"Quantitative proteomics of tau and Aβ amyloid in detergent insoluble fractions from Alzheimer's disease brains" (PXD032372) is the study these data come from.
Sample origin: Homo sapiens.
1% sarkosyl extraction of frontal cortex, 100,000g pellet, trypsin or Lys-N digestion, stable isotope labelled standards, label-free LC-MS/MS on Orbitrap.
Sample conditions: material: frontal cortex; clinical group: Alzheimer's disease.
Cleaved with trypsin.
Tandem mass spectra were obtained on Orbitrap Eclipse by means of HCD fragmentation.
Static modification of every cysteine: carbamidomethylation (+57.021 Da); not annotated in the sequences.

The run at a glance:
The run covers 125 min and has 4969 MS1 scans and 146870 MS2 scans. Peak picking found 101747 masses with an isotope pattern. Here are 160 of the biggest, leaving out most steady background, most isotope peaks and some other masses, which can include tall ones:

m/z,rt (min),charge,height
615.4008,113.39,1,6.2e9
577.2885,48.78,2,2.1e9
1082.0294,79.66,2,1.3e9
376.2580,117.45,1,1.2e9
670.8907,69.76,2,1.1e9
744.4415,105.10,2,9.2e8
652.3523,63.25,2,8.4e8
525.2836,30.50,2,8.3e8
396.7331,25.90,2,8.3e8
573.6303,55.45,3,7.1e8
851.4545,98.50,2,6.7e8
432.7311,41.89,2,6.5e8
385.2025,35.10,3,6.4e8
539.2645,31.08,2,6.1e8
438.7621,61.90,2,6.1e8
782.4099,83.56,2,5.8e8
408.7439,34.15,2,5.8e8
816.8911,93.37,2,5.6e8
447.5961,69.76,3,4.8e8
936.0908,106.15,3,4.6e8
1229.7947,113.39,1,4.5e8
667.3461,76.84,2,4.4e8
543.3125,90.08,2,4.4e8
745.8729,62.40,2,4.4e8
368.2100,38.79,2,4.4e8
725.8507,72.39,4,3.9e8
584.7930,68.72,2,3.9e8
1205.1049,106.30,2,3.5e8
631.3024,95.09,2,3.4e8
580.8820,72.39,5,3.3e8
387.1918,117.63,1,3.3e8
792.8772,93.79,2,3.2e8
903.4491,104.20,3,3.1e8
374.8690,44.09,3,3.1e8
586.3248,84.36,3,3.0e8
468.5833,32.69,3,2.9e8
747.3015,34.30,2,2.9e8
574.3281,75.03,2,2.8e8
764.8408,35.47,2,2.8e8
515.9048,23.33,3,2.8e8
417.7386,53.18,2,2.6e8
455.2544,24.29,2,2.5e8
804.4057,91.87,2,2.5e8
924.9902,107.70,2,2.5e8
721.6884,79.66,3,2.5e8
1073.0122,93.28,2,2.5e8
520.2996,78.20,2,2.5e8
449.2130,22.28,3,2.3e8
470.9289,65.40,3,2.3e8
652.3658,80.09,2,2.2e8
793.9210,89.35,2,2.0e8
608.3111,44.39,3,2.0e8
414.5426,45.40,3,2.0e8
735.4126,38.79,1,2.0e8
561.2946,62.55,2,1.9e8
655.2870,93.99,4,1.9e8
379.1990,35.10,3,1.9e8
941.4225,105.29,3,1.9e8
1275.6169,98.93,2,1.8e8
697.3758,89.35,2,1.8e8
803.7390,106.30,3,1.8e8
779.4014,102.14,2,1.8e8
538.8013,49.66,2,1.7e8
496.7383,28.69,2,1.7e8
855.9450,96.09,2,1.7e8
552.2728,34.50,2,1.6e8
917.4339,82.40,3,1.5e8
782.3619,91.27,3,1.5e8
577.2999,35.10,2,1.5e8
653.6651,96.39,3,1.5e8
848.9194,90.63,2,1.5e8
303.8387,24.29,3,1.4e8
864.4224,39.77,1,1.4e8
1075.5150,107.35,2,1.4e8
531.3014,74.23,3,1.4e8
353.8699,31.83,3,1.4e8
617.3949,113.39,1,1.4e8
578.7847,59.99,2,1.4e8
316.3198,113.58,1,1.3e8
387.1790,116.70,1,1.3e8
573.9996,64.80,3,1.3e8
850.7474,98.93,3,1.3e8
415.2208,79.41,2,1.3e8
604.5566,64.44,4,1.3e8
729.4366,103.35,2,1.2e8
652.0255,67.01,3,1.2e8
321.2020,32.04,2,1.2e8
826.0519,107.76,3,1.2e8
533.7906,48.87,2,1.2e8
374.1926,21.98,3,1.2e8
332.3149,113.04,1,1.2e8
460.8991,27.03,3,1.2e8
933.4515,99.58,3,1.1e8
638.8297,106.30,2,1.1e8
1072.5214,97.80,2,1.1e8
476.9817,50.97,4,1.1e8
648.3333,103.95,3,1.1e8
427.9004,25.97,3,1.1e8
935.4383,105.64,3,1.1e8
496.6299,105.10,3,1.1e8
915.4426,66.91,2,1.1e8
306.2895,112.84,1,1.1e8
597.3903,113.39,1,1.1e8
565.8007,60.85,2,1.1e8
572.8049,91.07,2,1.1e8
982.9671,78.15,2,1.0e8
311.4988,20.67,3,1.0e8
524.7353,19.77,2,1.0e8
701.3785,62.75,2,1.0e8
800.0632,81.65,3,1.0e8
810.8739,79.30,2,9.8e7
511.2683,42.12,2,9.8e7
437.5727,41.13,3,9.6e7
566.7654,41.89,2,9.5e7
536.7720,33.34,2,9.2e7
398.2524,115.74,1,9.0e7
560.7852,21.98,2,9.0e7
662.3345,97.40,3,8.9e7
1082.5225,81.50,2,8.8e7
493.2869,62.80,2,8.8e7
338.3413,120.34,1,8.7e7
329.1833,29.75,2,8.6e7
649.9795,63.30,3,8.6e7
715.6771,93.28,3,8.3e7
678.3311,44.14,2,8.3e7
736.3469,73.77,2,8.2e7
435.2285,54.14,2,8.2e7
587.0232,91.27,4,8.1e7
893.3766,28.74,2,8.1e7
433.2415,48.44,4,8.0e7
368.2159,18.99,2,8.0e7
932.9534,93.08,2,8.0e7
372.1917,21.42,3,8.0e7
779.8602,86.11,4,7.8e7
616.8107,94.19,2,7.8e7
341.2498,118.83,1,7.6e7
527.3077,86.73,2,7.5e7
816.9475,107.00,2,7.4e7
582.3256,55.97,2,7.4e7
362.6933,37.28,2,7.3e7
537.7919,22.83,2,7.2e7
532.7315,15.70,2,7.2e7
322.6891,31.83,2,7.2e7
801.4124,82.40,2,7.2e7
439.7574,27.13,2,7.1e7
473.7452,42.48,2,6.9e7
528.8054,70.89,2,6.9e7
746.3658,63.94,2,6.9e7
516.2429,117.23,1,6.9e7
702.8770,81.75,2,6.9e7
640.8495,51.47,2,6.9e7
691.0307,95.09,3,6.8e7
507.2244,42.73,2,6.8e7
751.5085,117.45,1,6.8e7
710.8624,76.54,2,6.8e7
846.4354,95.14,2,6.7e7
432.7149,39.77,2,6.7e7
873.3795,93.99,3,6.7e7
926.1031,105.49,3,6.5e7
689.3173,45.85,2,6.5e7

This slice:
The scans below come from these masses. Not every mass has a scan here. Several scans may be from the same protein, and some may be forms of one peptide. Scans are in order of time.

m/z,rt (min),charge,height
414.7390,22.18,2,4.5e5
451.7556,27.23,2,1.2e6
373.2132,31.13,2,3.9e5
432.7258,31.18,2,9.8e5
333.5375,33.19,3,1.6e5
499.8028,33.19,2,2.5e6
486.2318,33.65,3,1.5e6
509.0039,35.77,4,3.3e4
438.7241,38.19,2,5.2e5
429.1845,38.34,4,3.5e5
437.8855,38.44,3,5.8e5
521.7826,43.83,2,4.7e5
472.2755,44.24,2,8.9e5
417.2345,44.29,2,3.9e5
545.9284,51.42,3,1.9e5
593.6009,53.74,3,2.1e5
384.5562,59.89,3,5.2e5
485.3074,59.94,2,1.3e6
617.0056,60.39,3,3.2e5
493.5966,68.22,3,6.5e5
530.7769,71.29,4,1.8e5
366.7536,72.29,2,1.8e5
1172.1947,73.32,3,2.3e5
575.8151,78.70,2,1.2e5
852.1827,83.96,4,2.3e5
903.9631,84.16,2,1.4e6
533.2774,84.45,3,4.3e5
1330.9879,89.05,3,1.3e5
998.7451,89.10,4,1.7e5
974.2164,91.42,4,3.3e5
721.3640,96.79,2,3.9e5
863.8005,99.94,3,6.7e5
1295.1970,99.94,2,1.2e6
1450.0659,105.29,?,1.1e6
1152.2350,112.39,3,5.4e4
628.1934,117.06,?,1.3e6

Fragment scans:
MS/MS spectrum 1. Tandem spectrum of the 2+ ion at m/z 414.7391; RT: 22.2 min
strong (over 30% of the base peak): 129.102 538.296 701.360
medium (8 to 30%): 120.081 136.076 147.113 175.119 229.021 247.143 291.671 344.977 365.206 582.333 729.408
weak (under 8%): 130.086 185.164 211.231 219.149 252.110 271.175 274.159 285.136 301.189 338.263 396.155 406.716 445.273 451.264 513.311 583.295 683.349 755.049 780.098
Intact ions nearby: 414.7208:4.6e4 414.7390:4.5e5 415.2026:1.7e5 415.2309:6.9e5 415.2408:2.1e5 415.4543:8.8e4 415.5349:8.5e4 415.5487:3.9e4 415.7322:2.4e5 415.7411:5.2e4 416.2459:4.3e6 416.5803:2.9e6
Interpreted peaks: 120.08 [F immonium] | 129.10 [y1-18] | 130.09 [y1-17] | 147.11 [y1] | 219.15 [a2] | 247.14 [b2] | 291.67 [y5^2] | 365.21 [y6^2] | 445.27 [y4] | 582.33 [y5] | 729.41 [y6]
Leading candidate: VFHNALK
Probability correct: 0.70
Not ruled out: other - 0.30
Source protein: Neurofibromin (NF1, P21359), if the peptide is right

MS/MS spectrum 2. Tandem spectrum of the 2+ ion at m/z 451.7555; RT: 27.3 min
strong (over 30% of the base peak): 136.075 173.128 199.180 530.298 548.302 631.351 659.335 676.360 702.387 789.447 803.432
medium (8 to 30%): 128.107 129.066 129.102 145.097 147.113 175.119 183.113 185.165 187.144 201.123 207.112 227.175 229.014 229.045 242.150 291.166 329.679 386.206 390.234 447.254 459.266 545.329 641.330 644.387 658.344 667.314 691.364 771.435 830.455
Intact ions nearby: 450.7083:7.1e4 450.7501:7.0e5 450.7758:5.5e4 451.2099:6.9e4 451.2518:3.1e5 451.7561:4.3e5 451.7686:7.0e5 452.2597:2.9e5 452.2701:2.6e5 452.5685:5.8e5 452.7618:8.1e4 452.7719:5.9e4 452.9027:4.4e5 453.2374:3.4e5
Interpreted peaks: 173.13 [a2] | 175.12 [y1] | 183.11 [b2-18] | 201.12 [b2] | 459.27 [y4] | 530.30 [y5] | 631.35 [y6] | 702.39 [y7] | 803.43 [y8]
Leading candidate: VTATANLGR
Probability correct: 0.99
Not ruled out: none
Source protein: AP-3 complex subunit beta-2 (AP3B2, Q13367)
Probably co-isolated: ILQTGVGSK, charge 2, m/z 451.77; its peaks: 147.11 [y1] | 227.18 [b2] | 291.17 [y3] | 390.23 [y4] | 447.25 [y5] | 548.30 [y6] | 676.36 [y7] | 789.45 [y8]

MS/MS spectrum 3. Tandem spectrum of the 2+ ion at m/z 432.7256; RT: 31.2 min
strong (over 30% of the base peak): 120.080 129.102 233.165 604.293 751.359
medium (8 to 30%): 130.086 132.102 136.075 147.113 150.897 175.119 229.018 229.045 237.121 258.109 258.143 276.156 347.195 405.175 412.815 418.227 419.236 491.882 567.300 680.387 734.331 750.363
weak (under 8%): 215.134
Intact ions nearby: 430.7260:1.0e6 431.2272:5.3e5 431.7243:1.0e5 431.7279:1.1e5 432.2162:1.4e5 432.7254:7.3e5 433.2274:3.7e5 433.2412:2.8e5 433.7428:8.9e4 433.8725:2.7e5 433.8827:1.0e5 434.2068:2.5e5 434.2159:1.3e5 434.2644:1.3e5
Interpreted peaks: 120.08 [F immonium] | 129.10 [y1-18] | 130.09 [y1-17] | 147.11 [y1] | 233.17 [a2] | 258.11 [int. GEA] | 258.14 [y2-18] | 276.16 [y2] | 347.20 [y3] | 405.18 [int. FGEA] | 418.23 [y4] | 604.29 [y6] | 734.33 [y7-17] | 751.36 [y7]
Leading candidate: IFGEAAEK
Probability correct: 0.99
Not ruled out: none
Source protein: Neurofibromin (NF1, P21359)

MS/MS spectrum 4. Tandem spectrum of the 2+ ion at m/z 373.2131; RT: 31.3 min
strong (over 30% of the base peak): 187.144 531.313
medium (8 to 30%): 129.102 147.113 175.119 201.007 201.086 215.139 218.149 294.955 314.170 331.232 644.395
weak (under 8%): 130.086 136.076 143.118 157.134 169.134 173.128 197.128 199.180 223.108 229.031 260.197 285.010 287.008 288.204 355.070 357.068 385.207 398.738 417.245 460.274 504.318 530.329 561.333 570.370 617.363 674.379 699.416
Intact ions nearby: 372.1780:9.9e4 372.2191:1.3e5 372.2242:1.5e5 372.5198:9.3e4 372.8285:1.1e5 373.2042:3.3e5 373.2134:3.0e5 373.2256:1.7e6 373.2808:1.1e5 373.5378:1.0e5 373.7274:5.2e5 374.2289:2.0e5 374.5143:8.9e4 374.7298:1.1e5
Interpreted peaks: 175.12 [y1] | 288.20 [y2] | 417.25 [y3] | 530.33 [y4] | 617.36 [y5] | 674.38 [y6]
Leading candidate: AGSLELR
Probability correct: 0.90
Not ruled out: none
Source protein: Arf-GAP with Rho-GAP domain, ANK repeat and PH domain-containing protein 1 (ARAP1, Q96P48)

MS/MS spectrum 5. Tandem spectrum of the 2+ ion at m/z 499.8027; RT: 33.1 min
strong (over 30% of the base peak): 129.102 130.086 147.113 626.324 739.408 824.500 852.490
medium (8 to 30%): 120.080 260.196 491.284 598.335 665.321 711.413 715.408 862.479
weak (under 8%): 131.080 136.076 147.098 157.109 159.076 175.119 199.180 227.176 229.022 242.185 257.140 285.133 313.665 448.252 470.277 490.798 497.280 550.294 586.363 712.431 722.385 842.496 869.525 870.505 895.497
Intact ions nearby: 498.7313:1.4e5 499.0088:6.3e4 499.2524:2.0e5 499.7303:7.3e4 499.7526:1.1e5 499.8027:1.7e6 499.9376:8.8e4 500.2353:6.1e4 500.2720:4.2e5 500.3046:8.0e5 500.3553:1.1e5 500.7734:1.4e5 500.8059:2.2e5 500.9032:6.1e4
Interpreted peaks: 129.10 [y1-18] | 130.09 [y1-17] | 147.11 [y1] | 199.18 [int. LL-28] | 227.18 [int. LL] | 242.19 [y2-18] | 260.20 [y2] | 313.67 [b6^2] | 490.80 [precursor-18^2] | 491.28 [precursor-17^2] | 497.28 [b5] | 626.32 [b6] | 711.41 [a7] | 722.39 [b7-17] | 739.41 [b7] | 824.50 [a8] | 842.50 [y8] | 852.49 [b8]
Leading candidate: RPTAAELLK
Probability correct: 0.99
Not ruled out: none
Source protein: STE20/SPS1-related proline-alanine-rich protein kinase (STK39, Q9UEW8)

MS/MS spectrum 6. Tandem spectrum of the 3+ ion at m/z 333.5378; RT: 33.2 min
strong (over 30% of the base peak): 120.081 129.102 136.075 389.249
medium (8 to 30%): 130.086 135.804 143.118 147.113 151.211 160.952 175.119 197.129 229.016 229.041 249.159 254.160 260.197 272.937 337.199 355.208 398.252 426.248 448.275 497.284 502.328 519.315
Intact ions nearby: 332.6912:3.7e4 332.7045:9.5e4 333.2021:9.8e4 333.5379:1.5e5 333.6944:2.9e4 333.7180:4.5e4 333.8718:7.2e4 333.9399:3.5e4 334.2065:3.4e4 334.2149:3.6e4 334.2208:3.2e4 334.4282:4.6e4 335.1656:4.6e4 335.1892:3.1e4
The same neutral mass as scan 5, in a different charge state and at about the same time. Recurring here: scan 5's b5, y1 and y2.
Interpreted peaks: 129.10 [y1-18] | 130.09 [y1-17] | 147.11 [y1] | 254.16 [b2] | 260.20 [y2] | 337.20 [b3-18] | 355.21 [b3] | 398.25 [a4] | 426.25 [b4] | 497.28 [b5] | 502.33 [y4]
Leading candidate: RPTAAELLK
Probability correct: 0.99
Not ruled out: none
Source protein: STE20/SPS1-related proline-alanine-rich protein kinase (STK39, Q9UEW8)

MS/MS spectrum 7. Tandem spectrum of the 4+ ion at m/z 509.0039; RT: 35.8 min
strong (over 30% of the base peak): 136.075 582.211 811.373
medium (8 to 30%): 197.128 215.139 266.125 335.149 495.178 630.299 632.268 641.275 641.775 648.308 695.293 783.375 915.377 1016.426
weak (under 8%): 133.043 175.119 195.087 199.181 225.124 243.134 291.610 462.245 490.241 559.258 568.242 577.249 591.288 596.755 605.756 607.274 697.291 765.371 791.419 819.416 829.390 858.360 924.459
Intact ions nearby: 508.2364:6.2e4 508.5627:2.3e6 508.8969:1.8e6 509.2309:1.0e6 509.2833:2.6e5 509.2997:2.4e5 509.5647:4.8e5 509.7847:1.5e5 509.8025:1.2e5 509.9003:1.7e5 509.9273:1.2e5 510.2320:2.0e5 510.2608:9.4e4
Interpreted peaks: nothing assigned
Leading candidate: unassigned
Seems to contain ions of: ELAGHTGYLSCCR, charge 3, m/z 508.56; its peaks: 175.12 [y1] | 243.13 [b2] | 335.15 [y2] | 495.18 [y3] | 582.21 [y4] | 695.29 [y5] | 858.36 [y6] | 915.38 [y7] | 1016.43 [y8]

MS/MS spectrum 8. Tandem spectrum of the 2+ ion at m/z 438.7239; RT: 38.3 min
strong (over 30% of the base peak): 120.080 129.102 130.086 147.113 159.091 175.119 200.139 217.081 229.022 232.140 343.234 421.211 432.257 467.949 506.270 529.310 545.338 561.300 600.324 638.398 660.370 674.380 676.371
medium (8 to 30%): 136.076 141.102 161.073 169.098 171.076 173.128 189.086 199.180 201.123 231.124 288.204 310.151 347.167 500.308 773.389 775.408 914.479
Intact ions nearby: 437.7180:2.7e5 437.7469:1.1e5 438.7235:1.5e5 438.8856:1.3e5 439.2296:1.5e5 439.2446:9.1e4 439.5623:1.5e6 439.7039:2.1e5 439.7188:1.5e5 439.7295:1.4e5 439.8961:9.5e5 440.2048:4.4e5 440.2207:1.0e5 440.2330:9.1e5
Interpreted peaks: 175.12 [y1] | 189.09 [a2] | 217.08 [b2] | 288.20 [y2] | 432.26 [y4] | 545.34 [y5] | 660.37 [y6] | 775.41 [y7]
Leading candidate: TDDLGSLR
Probability correct: 0.99
Not ruled out: none
Source protein: Ras GTPase-activating protein 2 (RASA2, Q15283)

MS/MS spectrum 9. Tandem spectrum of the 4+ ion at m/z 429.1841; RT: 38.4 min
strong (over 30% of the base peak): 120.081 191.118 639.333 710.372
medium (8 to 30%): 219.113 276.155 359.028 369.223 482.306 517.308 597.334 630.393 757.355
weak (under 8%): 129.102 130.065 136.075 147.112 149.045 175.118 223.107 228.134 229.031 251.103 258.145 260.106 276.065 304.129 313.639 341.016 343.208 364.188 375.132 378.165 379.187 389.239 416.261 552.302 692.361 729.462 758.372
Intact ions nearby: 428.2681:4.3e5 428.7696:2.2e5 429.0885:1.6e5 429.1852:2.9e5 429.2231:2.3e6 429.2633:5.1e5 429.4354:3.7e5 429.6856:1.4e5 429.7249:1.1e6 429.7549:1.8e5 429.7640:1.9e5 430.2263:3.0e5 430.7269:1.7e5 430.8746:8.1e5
Interpreted peaks: 120.08 [F immonium] | 175.12 [y1] | 343.21 [y3] | 378.17 [y6^2]
Leading candidate: ASHDGWASFCDHPAR
Probability correct: 0.60
Not ruled out: other - 0.40
Source protein: Protein phosphatase 1 regulatory subunit 3F (PPP1R3F, Q6ZSY5), if the peptide is right
Probably co-isolated: FASYIEK, charge 2, m/z 429.22; its peaks: 147.11 [y1] | 219.11 [b2] | 276.16 [y2] | 389.24 [y3] | 552.30 [y4] | 639.33 [y5] | 710.37 [y6]

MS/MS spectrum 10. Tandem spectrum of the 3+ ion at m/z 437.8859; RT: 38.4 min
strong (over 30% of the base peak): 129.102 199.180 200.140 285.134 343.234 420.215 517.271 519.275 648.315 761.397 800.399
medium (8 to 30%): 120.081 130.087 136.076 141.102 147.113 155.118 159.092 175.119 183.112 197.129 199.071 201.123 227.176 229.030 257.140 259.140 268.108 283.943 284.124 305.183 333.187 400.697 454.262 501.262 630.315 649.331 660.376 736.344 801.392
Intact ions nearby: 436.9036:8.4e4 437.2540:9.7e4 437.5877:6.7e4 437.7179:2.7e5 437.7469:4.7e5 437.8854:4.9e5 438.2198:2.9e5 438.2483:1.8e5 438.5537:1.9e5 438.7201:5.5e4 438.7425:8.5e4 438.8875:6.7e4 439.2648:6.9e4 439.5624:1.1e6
Interpreted peaks: 120.08 [F immonium] | 175.12 [y1] | 200.14 [a2] | 259.14 [y5^2] | 284.12 [int. PAD] | 333.19 [y3] | 400.70 [y8^2] | 420.22 [y4] | 517.27 [y5]
Leading candidate: NLFHPADPSASR
Probability correct: 0.85
Not ruled out: other - 0.15
Source protein: Membrane-associated phosphatidylinositol transfer protein 2 (PITPNM2, Q9BZ72)

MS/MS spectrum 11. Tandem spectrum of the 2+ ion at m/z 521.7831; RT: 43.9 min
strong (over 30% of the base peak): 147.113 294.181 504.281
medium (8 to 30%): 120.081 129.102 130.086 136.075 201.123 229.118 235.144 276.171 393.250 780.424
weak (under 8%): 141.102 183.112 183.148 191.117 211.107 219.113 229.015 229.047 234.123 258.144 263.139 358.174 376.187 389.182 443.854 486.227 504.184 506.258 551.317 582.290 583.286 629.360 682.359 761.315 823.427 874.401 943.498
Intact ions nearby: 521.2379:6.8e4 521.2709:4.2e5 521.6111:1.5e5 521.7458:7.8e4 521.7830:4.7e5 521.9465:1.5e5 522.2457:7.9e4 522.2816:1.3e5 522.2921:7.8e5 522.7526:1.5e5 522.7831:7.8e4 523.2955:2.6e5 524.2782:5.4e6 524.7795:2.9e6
Interpreted peaks: 129.10 [y1-18] | 130.09 [y1-17] | 136.08 [Y immonium] | 147.11 [y1] | 235.14 [a2] | 258.14 [y2-17] | 263.14 [b2] | 506.26 [int. TYLQ] | 551.32 [y4] | 780.42 [y7]
Leading candidate: VYGATYLQK
Probability correct: 0.99
Not ruled out: none
Source protein: Neurofibromin (NF1, P21359)

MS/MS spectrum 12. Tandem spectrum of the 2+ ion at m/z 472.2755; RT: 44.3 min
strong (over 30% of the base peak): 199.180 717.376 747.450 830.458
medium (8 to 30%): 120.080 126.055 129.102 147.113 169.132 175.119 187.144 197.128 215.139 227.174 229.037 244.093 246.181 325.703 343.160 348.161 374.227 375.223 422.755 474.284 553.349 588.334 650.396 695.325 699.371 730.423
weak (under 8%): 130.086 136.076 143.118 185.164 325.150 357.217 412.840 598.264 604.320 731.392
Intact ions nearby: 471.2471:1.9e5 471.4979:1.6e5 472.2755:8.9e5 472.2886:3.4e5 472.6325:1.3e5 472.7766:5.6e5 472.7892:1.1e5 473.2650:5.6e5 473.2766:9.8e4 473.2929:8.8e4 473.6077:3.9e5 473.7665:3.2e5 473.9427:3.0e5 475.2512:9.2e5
Interpreted peaks: 129.10 [y1-18] | 130.09 [y1-17] | 147.11 [y1] | 199.18 [a2] | 227.17 [b2] | 244.09 [int. EN] | 246.18 [y2] | 325.15 [int. ENV-18] | 343.16 [int. ENV] | 357.22 [y3-18] | 375.22 [y3] | 588.33 [y5] | 699.37 [y6-18] | 717.38 [y6] | 830.46 [y7]
Leading candidate: ILENVEVK
Probability correct: 0.99
Not ruled out: none
Source protein: Peptidyl-prolyl cis-trans isomerase D (PPID, Q08752)

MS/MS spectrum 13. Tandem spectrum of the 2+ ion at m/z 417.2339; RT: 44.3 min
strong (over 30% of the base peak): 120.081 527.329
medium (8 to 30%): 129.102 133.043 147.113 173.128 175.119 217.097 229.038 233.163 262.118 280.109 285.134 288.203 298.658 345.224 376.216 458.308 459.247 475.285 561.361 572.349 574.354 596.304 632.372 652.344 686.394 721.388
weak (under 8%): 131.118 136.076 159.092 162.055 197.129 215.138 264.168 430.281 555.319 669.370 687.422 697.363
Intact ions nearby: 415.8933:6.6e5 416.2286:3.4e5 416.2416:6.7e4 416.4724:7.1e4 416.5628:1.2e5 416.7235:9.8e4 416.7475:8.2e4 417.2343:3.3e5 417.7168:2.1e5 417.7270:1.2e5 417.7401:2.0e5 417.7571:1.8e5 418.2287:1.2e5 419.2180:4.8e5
Interpreted peaks: 120.08 [F immonium] | 175.12 [y1] | 262.12 [b2] | 288.20 [y2] | 345.22 [y3] | 458.31 [y4] | 555.32 [y5-17] | 572.35 [y5] | 669.37 [y6-17] | 686.39 [y6]
Leading candidate: FNNLGLR
Probability correct: 0.99
Not ruled out: none
Source protein: Leucine-rich repeat-containing protein 14 (LRRC14, Q15048)

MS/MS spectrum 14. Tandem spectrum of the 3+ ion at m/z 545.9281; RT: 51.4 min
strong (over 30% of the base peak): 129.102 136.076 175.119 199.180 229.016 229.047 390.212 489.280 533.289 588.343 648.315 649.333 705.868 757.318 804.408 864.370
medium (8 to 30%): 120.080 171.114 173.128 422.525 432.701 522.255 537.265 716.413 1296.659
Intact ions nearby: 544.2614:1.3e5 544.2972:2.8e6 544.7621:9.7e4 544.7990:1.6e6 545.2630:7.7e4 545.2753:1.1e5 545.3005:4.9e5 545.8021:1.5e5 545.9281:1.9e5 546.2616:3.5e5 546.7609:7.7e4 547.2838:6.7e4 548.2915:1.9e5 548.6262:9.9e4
Interpreted peaks: 136.08 [Y immonium] | 175.12 [y1] | 390.21 [y3] | 489.28 [y4] | 588.34 [y5] | 716.41 [y6] | 757.32 [b6]
Leading candidate: SVCHCLYQVVSQR
Probability correct: 0.99
Not ruled out: none
Source protein: a variant or close relative of Neurofibromin (NF1, P21359)

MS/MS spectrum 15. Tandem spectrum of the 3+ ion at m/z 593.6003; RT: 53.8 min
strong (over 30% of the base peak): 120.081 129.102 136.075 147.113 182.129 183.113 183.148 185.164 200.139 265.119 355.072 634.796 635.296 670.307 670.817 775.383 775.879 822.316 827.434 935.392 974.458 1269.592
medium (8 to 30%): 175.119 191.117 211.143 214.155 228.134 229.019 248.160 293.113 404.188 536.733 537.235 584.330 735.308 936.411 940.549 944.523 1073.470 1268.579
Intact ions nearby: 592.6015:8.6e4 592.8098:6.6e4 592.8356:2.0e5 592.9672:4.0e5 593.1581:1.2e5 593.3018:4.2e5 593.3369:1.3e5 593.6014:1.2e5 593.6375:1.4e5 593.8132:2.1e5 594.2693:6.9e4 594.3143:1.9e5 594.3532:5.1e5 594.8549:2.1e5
Interpreted peaks: 120.08 [F immonium] | 136.08 [Y immonium] | 175.12 [y1] | 265.12 [a2] | 293.11 [b2]
Leading candidate: YETPEGTFWANNHGR
Probability correct: 0.60
Not ruled out: other - 0.40
Source protein: Protein phosphatase 1 regulatory subunit 3F (PPP1R3F, Q6ZSY5), if the peptide is right

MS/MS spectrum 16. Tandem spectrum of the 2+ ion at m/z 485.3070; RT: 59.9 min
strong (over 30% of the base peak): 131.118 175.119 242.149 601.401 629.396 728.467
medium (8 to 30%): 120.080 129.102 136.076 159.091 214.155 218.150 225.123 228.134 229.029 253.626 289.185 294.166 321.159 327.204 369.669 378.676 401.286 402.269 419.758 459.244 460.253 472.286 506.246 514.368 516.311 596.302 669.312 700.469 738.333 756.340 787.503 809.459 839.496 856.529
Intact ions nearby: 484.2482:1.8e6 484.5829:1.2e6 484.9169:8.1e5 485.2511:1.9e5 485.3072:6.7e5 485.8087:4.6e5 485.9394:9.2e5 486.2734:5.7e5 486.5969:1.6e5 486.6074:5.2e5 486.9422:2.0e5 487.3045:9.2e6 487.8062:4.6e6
Interpreted peaks: 129.10 [y1-18] | 214.16 [a2] | 218.15 [y2] | 225.12 [b2-17] | 242.15 [b2] | 289.19 [y3] | 327.20 [int. VIN] | 402.27 [y4] | 516.31 [y5] | 629.40 [y6] | 728.47 [y7] | 839.50 [y8-17] | 856.53 [y8]
Leading candidate: LQVINLAAK
Probability correct: 0.99
Not ruled out: none
Source protein: AP-3 complex subunit beta-2 (AP3B2, Q13367)

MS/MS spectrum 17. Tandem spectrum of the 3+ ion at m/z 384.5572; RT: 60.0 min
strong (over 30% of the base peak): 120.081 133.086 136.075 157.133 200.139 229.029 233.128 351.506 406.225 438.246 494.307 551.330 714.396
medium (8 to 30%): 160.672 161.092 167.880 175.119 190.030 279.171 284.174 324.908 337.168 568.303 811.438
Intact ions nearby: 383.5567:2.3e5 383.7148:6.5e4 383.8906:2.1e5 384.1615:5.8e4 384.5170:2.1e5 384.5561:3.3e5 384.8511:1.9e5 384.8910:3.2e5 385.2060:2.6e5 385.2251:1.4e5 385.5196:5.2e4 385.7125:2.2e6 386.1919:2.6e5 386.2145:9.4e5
Interpreted peaks: 136.08 [Y immonium] | 200.14 [a2] | 284.17 [y2] | 406.23 [y7^2] | 438.25 [y4] | 551.33 [y5] | 714.40 [y6] | 811.44 [y7]
Leading candidate: NLLPYLGPHK
Probability correct: 0.99
Not ruled out: none
Source protein: Ras GTPase-activating protein 2 (RASA2, Q15283)

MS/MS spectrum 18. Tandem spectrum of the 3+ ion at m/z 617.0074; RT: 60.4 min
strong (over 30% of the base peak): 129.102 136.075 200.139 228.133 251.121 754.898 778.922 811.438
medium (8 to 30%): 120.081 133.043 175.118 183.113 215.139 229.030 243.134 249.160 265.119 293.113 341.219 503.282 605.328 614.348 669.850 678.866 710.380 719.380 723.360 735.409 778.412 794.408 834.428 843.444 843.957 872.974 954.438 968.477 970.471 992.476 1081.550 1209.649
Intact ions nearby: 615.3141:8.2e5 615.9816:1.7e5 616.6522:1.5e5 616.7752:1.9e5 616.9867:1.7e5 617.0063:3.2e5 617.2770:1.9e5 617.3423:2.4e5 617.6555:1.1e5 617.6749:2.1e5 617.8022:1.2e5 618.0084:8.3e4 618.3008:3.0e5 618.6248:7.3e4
Interpreted peaks: 120.08 [F immonium] | 129.10 [y1-18] | 200.14 [a2] | 228.13 [b2] | 341.22 [b3] | 605.33 [y10^2] | 669.85 [y11^2] | 710.38 [y6] | 719.38 [y12^2] | 754.90 [y13^2] | 811.44 [y14^2] | 843.44 [b15-17^2] | 968.48 [y8] | 1081.55 [y9] | 1209.65 [y10]
Leading candidate: NILAVEKLEESSFNKK
Probability correct: 0.99
Not ruled out: none
Source protein: Ras GTPase-activating protein 2 (RASA2, Q15283)

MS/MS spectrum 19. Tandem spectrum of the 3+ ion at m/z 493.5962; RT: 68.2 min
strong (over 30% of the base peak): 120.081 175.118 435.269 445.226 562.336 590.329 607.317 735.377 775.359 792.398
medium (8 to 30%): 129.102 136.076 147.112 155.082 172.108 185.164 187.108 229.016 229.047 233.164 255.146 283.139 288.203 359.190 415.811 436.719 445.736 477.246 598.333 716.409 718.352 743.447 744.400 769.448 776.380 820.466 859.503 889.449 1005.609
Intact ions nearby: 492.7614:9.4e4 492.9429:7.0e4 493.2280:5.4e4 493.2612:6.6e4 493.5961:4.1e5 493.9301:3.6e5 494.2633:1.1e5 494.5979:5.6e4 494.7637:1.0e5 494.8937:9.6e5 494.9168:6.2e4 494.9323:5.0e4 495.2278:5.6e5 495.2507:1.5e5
Interpreted peaks: 120.08 [F immonium] | 155.08 [int. PG] | 175.12 [y1] | 255.15 [b3-18] | 283.14 [int. PGQ] | 288.20 [y2] | 359.19 [y6-18^2] | 435.27 [y3] | 436.72 [y8-17^2] | 445.23 [y8^2] | 477.25 [b5] | 562.34 [a6] | 590.33 [b6] | 607.32 [y5] | 716.41 [a8] | 718.35 [y6-17] | 735.38 [y6] | 744.40 [b8] | 792.40 [y7] | 889.45 [y8]
Leading candidate: KGSFGLPGQGDFLR
Probability correct: 0.99
Not ruled out: none
Source protein: Membrane-associated phosphatidylinositol transfer protein 2 (PITPNM2, Q9BZ72)

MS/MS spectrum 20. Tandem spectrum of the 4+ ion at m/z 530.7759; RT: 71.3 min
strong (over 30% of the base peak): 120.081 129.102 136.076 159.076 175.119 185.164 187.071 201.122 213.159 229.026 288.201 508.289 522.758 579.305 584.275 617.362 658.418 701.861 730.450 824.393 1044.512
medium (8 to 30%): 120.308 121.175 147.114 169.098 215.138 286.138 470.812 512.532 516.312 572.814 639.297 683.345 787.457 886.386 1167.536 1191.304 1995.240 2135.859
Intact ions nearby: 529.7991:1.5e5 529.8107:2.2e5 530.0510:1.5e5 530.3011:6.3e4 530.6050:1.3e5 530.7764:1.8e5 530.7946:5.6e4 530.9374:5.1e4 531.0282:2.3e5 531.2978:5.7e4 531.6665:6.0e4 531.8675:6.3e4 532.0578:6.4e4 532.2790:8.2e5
Interpreted peaks: 120.08 [F immonium] | 175.12 [y1] | 288.20 [y2] | 508.29 [y8^2] | 572.81 [y9^2] | 658.42 [y5] | 701.86 [y11^2] | 787.46 [y6]
Leading candidate: KSQFQVEEEDIEKLEIR
Probability correct: 0.90
Not ruled out: none
Source protein: Ras GTPase-activating protein 2 (RASA2, Q15283)

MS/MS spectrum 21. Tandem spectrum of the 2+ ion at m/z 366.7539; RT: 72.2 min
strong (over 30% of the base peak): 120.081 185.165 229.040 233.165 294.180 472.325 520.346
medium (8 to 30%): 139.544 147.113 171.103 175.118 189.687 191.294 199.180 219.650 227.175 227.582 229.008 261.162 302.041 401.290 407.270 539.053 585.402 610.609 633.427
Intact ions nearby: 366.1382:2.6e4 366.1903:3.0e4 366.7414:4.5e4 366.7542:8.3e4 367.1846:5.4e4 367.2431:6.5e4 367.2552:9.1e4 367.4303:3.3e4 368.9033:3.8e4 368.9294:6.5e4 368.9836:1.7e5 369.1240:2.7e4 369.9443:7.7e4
Interpreted peaks: nothing assigned
Leading candidate: no reliable match

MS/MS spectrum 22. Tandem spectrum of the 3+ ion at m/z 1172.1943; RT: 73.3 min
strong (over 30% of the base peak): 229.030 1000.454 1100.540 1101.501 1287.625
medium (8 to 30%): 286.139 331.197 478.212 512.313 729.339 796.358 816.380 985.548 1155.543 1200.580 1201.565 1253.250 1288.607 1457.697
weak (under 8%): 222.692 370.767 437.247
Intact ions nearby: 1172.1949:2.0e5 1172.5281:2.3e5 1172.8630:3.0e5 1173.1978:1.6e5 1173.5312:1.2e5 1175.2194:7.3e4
Interpreted peaks: 286.14 [b3] | 331.20 [y3] | 512.31 [b5] | 729.34 [y7] | 816.38 [y8] | 1000.45 [y10] | 1100.54 [b10] | 1101.50 [y11] | 1200.58 [y12] | 1287.63 [y13] | 1457.70 [y15]
Leading candidate: GVELIKDTEDPDDEGEGEEGLSVTPSSPEGDSPK
Probability correct: 0.90
Not ruled out: none
Source protein: Protein phosphatase 1 regulatory subunit 3F (PPP1R3F, Q6ZSY5)

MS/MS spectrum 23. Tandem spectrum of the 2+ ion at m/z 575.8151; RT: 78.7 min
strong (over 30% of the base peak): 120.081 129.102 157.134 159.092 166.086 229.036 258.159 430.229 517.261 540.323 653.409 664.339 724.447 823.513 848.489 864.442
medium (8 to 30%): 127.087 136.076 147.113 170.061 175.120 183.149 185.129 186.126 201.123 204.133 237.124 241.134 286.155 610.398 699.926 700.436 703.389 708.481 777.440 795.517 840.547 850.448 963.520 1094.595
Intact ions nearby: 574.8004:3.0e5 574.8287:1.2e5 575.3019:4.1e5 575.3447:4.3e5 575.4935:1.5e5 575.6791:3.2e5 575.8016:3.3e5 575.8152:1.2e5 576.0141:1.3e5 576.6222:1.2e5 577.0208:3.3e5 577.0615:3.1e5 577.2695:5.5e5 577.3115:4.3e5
Interpreted peaks: nothing assigned
Leading candidate: no reliable match

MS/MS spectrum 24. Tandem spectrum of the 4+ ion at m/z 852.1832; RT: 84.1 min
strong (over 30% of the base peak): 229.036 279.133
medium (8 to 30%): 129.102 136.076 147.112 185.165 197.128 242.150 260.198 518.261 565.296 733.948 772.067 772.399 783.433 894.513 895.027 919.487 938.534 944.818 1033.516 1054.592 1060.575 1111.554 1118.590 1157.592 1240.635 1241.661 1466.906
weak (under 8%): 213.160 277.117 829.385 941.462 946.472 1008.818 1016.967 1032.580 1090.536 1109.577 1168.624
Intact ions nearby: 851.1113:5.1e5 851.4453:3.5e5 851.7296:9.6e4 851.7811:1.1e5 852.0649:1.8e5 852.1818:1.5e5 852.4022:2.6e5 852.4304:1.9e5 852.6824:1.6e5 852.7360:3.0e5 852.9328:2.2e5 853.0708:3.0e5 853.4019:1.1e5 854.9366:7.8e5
Interpreted peaks: 129.10 [y1-18] | 147.11 [y1] | 242.15 [b3] | 260.20 [y2] | 733.95 [y13^2] | 894.51 [y16^2] | 946.47 [y29^3] | 1060.58 [y20^2] | 1109.58 [y21-17^2] | 1168.62 [y22^2] | 1240.64 [y24^2] | 1466.91 [y13]
Leading candidate: AAVAAGGAGGGGEGSTDGGMSPSHPLGILTDRDLILK
Probability correct: 0.90
Not ruled out: none
Source protein: Protein phosphatase 1 regulatory subunit 3F (PPP1R3F, Q6ZSY5)

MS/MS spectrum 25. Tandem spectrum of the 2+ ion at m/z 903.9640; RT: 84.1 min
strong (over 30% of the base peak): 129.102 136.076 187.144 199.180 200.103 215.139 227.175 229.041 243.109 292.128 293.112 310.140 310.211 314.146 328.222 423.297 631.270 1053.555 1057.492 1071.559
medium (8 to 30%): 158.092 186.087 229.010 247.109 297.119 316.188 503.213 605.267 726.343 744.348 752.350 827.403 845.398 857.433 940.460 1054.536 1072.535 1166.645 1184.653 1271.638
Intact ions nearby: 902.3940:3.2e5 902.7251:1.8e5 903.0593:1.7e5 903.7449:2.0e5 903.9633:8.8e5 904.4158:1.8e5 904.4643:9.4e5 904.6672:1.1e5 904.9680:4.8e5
Interpreted peaks: 136.08 [Y immonium] | 158.09 [int. NA-28] | 186.09 [int. NA] | 187.14 [int. IT-28] | 199.18 [a2] | 200.10 [int. AQ] | 215.14 [int. IT] | 227.18 [b2] | 243.11 [int. QN] | 292.13 [y2-18] | 293.11 [y2-17] | 310.14 [y2] | 310.21 [b3-18] | 314.15 [int. QNA] | 316.19 [int. TIT] | 328.22 [b3] | 423.30 [b4-18] | 1053.56 [b10-18] | 1054.54 [b10-17] | 1071.56 [b10] | 1166.65 [b11-18] | 1184.65 [b11]
Leading candidate: IITITGTQDQIQNAQY
Probability correct: 0.90
Not ruled out: none
Source protein: Heterogeneous nuclear ribonucleoprotein K (HNRNPK, P61978)

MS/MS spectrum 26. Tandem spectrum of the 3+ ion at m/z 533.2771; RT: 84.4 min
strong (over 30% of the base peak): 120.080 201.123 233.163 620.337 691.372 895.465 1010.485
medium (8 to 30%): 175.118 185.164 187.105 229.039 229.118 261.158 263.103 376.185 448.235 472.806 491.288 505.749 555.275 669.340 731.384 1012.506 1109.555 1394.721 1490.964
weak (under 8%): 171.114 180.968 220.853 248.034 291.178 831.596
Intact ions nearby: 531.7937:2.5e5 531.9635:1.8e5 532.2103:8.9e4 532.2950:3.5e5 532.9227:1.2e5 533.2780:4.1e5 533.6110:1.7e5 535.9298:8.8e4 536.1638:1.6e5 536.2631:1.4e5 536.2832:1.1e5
Interpreted peaks: 120.08 [F immonium] | 175.12 [y1] | 201.12 [int. DL-28] | 229.12 [int. DL] | 233.16 [a2] | 261.16 [b2] | 263.10 [int. FD] | 376.19 [b3] | 448.24 [y8^2] | 491.29 [y4] | 505.75 [y9^2] | 555.28 [y10^2] | 620.34 [y5] | 669.34 [y12^2] | 691.37 [y6] | 895.47 [y8] | 1010.49 [y9] | 1109.56 [y10]
Leading candidate: LFDLVDGFAESTKR
Probability correct: 0.99
Not ruled out: none
Source protein: Neurofibromin (NF1, P21359)

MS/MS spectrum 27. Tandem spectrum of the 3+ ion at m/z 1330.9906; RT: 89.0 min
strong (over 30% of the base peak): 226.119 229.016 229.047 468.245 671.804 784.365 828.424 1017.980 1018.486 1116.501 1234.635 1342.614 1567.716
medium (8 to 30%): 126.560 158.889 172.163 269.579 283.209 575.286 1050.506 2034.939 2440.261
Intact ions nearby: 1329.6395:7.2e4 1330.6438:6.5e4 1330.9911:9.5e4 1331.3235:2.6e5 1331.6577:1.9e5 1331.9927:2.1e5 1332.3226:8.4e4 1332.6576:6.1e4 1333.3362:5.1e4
Interpreted peaks: 226.12 [int. PQ] | 468.25 [int. PQLE] | 575.29 [y5] | 671.80 [y12^2] | 784.37 [y14^2] | 828.42 [y8] | 1017.98 [y18^2] | 1018.49 [y18^2 iso1] | 1116.50 [y10] | 1234.64 [b13] | 1342.61 [y12] | 1567.72 [y14] | 2034.94 [y18]
Leading candidate: IAPAPTPTDAEGLPQQQQLPQLEPQPECQGPVEAEAR
Probability correct: 0.60
Not ruled out: other - 0.40
Source protein: Protein phosphatase 1 regulatory subunit 3F (PPP1R3F, Q6ZSY5), if the peptide is right

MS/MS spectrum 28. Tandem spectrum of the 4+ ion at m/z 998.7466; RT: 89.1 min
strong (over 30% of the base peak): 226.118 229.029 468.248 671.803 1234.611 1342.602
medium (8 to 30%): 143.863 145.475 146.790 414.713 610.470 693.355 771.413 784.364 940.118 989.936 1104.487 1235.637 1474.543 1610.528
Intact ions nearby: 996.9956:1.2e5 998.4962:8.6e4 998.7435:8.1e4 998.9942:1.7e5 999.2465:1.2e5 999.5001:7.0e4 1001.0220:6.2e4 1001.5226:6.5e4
Interpreted peaks: 414.71 [y8^2] | 468.25 [int. PQLE] | 671.80 [y12^2] | 693.36 [int. PQLEPQ] | 771.41 [y7] | 784.36 [y14^2] | 1234.61 [b13] | 1342.60 [y12]
Leading candidate: IAPAPTPTDAEGLPQQQQLPQLEPQPECQGPVEAEAR isolated at M+1
Probability correct: 0.55
Not ruled out: other - 0.45
Source protein: Protein phosphatase 1 regulatory subunit 3F (PPP1R3F, Q6ZSY5), if the peptide is right

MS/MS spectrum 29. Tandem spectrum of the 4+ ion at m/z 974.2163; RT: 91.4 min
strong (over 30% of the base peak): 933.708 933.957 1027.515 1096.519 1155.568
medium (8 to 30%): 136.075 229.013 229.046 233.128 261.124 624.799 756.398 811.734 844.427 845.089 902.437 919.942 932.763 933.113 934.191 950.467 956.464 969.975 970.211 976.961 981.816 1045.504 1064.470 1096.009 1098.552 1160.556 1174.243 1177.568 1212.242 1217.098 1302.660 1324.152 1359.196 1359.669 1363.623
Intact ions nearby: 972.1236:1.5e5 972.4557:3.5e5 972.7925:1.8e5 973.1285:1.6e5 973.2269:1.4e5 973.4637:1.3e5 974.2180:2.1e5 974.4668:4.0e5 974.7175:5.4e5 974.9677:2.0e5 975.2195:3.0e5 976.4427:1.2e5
Interpreted peaks: 136.08 [Y immonium] | 233.13 [a2] | 261.12 [b2] | 756.40 [y8] | 844.43 [y25^3] | 919.94 [y19^2] | 932.76 [b26^3] | 956.46 [b27^3] | 969.98 [precursor-17^4] | 976.96 [y20^2] | 981.82 [y29^3] | 1027.52 [y11] | 1045.50 [y21^2] | 1064.47 [b10] | 1096.01 [y22^2] | 1096.52 [y22^2 iso1] | 1098.55 [y12] | 1155.57 [y13] | 1174.24 [y35^3] | 1177.57 [b11] | 1363.62 [b13]
Leading candidate: YPLGDGCSTLLADVLQTHNAAFQEHGAPSSPGTAPASR
Probability correct: 0.90
Not ruled out: none
Source protein: Membrane-associated phosphatidylinositol transfer protein 2 (PITPNM2, Q9BZ72)

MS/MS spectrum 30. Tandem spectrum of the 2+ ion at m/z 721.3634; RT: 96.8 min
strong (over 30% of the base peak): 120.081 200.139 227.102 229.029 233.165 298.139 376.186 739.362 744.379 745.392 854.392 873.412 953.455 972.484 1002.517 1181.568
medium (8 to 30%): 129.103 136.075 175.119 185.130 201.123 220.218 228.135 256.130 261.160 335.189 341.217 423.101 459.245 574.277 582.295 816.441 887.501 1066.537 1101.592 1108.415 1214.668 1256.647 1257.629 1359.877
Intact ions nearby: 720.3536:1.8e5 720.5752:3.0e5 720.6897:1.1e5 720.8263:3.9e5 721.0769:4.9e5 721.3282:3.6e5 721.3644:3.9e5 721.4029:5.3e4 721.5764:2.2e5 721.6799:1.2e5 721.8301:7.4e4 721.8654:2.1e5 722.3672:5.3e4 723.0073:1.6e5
Against scan 26, this peptide measures about 156.10 Da lighter. Shared peaks include that scan's b2 and b3. Moved by the same mass: scan 26's y4 to 335.19 (y3 here), y8 to 739.36 (y7 here), y9 to 854.39 (y8 here), y10 to 953.46 (y9 here).
Interpreted peaks: 120.08 [F immonium] | 129.10 [y1-18] | 233.17 [a2] | 261.16 [b2] | 335.19 [y3] | 376.19 [b3] | 739.36 [y7] | 854.39 [y8] | 953.46 [y9] | 1066.54 [y10] | 1181.57 [y11]
Leading candidate: LFDLVDGFAESTK
Probability correct: 0.99
Not ruled out: none
Source protein: Neurofibromin (NF1, P21359)
Probably co-isolated: NLLVDAAEAGLLSR, charge 2, m/z 721.40; its peaks: 175.12 [y1] | 228.14 [b2] | 341.22 [b3] | 1002.52 [y10] | 1101.59 [y11] | 1214.67 [y12]

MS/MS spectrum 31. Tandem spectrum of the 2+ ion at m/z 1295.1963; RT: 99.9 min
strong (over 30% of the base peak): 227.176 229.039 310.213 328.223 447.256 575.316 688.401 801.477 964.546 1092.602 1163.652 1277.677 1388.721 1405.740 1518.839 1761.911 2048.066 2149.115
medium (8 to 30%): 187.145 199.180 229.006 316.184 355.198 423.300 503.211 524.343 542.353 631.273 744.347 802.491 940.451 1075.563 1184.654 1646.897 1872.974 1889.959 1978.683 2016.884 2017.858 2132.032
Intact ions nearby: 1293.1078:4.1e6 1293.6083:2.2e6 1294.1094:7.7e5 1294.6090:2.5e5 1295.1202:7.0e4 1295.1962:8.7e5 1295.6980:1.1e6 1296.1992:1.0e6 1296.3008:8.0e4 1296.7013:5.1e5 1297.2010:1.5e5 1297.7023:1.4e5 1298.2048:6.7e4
Compared with scan 25, the neutral mass is about 782.46 Da heavier. Shared peaks include that scan's b2, b3 and b11. Shifted by that mass: scan 25's y2 to 1092.60 (y9 here).
Interpreted peaks: 199.18 [a2] | 227.18 [b2] | 310.21 [b3-18] | 316.18 [y3-17] | 328.22 [b3] | 423.30 [b4-18] | 447.26 [y4] | 524.34 [b5-18] | 542.35 [b5] | 575.32 [y5] | 688.40 [y6] | 801.48 [y7] | 964.55 [y8] | 1075.56 [y9-17] | 1092.60 [y9] | 1163.65 [y10] | 1184.65 [b11] | 1277.68 [y11] | 1388.72 [y12-17] | 1405.74 [y12] | 1518.84 [y13] | 1646.90 [y14] | 1761.91 [y15] | 1872.97 [y16-17] | 1889.96 [y16] | 2048.07 [y18] | 2132.03 [y19-17] | 2149.12 [y19]
Leading candidate: IITITGTQDQIQNAQYLLQNSVK
Probability correct: 0.99
Not ruled out: none
Source protein: Heterogeneous nuclear ribonucleoprotein K (HNRNPK, P61978)

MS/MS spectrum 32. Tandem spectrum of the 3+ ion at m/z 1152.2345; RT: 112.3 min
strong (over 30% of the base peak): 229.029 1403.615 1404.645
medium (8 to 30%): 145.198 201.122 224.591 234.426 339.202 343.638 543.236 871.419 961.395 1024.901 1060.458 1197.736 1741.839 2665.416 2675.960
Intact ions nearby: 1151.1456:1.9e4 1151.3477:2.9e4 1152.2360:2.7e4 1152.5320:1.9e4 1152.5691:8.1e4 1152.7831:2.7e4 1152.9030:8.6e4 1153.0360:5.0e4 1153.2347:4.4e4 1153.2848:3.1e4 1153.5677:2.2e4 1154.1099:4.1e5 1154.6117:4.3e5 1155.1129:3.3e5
Interpreted peaks: 201.12 [a2] | 339.20 [int. PLQ] | 543.24 [b5] | 871.42 [y16^2] | 961.40 [b9] | 1060.46 [b10] | 1403.62 [y13] | 1741.84 [y16]
Leading candidate: DLDQASMEAVVSLLAGLPLQPEEGDGVELMEAK
Probability correct: 0.60
Not ruled out: other - 0.40
Source protein: Neurofibromin (NF1, P21359), if the peptide is right

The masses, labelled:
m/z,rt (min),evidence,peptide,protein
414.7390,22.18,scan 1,VFHNALK (uncertain),"NF1, if the peptide is right"
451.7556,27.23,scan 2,VTATANLGR,AP3B2
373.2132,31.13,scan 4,AGSLELR,ARAP1
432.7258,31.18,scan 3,IFGEAAEK,NF1
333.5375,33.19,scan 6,RPTAAELLK,STK39
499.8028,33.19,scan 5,RPTAAELLK,STK39
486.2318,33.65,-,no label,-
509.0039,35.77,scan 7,no label,-
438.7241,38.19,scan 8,TDDLGSLR,RASA2
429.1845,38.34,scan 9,ASHDGWASFCDHPAR (uncertain),"PPP1R3F, if the peptide is right"
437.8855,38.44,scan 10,NLFHPADPSASR,PITPNM2
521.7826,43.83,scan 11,VYGATYLQK,NF1
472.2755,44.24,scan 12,ILENVEVK,PPID
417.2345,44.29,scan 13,FNNLGLR,LRRC14
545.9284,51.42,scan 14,SVCHCLYQVVSQR,a variant or close relative of NF1
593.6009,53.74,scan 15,YETPEGTFWANNHGR (uncertain),"PPP1R3F, if the peptide is right"
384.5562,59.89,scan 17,NLLPYLGPHK,RASA2
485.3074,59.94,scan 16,LQVINLAAK,AP3B2
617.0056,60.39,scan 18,NILAVEKLEESSFNKK,RASA2
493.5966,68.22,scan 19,KGSFGLPGQGDFLR,PITPNM2
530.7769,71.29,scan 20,KSQFQVEEEDIEKLEIR,RASA2
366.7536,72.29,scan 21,no label,-
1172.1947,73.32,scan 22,GVELIKDTEDPDDEGEGEEGLSVTPSSPEGDSPK,PPP1R3F
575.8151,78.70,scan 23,no label,-
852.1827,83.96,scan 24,AAVAAGGAGGGGEGSTDGGMSPSHPLGILTDRDLILK,PPP1R3F
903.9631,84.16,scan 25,IITITGTQDQIQNAQY,HNRNPK
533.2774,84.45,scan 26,LFDLVDGFAESTKR,NF1
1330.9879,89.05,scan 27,IAPAPTPTDAEGLPQQQQLPQLEPQPECQGPVEAEAR (uncertain),"PPP1R3F, if the peptide is right"
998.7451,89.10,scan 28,IAPAPTPTDAEGLPQQQQLPQLEPQPECQGPVEAEAR isolated at M+1 (uncertain),"PPP1R3F, if the peptide is right"
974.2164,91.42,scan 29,YPLGDGCSTLLADVLQTHNAAFQEHGAPSSPGTAPASR,PITPNM2
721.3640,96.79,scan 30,LFDLVDGFAESTK,NF1
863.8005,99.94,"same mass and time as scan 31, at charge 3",IITITGTQDQIQNAQYLLQNSVK,HNRNPK
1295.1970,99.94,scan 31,IITITGTQDQIQNAQYLLQNSVK,HNRNPK
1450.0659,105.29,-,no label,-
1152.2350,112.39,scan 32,DLDQASMEAVVSLLAGLPLQPEEGDGVELMEAK (uncertain),"NF1, if the peptide is right"
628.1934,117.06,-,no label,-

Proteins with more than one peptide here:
- Scans 2 and 16: 2 peptides of AP-3 complex subunit beta-2 (AP3B2, Q13367). These scans cover residues 539-547 and 1015-1023 of its 1082 residues.
- Scans 3, 11, 14, 26 and 30: 5 peptides of Neurofibromin (NF1, P21359) or of its close relatives. Scans 1 and 32 may belong here too.
- Scans 8, 17, 18 and 20: 4 peptides of Ras GTPase-activating protein 2 (RASA2, Q15283). These scans cover residues 49-58, 238-254, 303-310 and 657-672 of its 850 residues.
- Scans 10, 19 and 29: 3 peptides of Membrane-associated phosphatidylinositol transfer protein 2 (PITPNM2, Q9BZ72). These scans cover residues 757-768, 791-828 and 1275-1288 of its 1349 residues.
- Scans 22 and 24: 2 peptides of Protein phosphatase 1 regulatory subunit 3F (PPP1R3F, Q6ZSY5). These scans cover residues 501-537 and 563-596 of its 799 residues. Scans 9, 15, 27 and 28 may belong here too.
- Scans 25 and 31: 2 peptides of Heterogeneous nuclear ribonucleoprotein K (HNRNPK, P61978). These scans cover residues 434-456 of its 463 residues.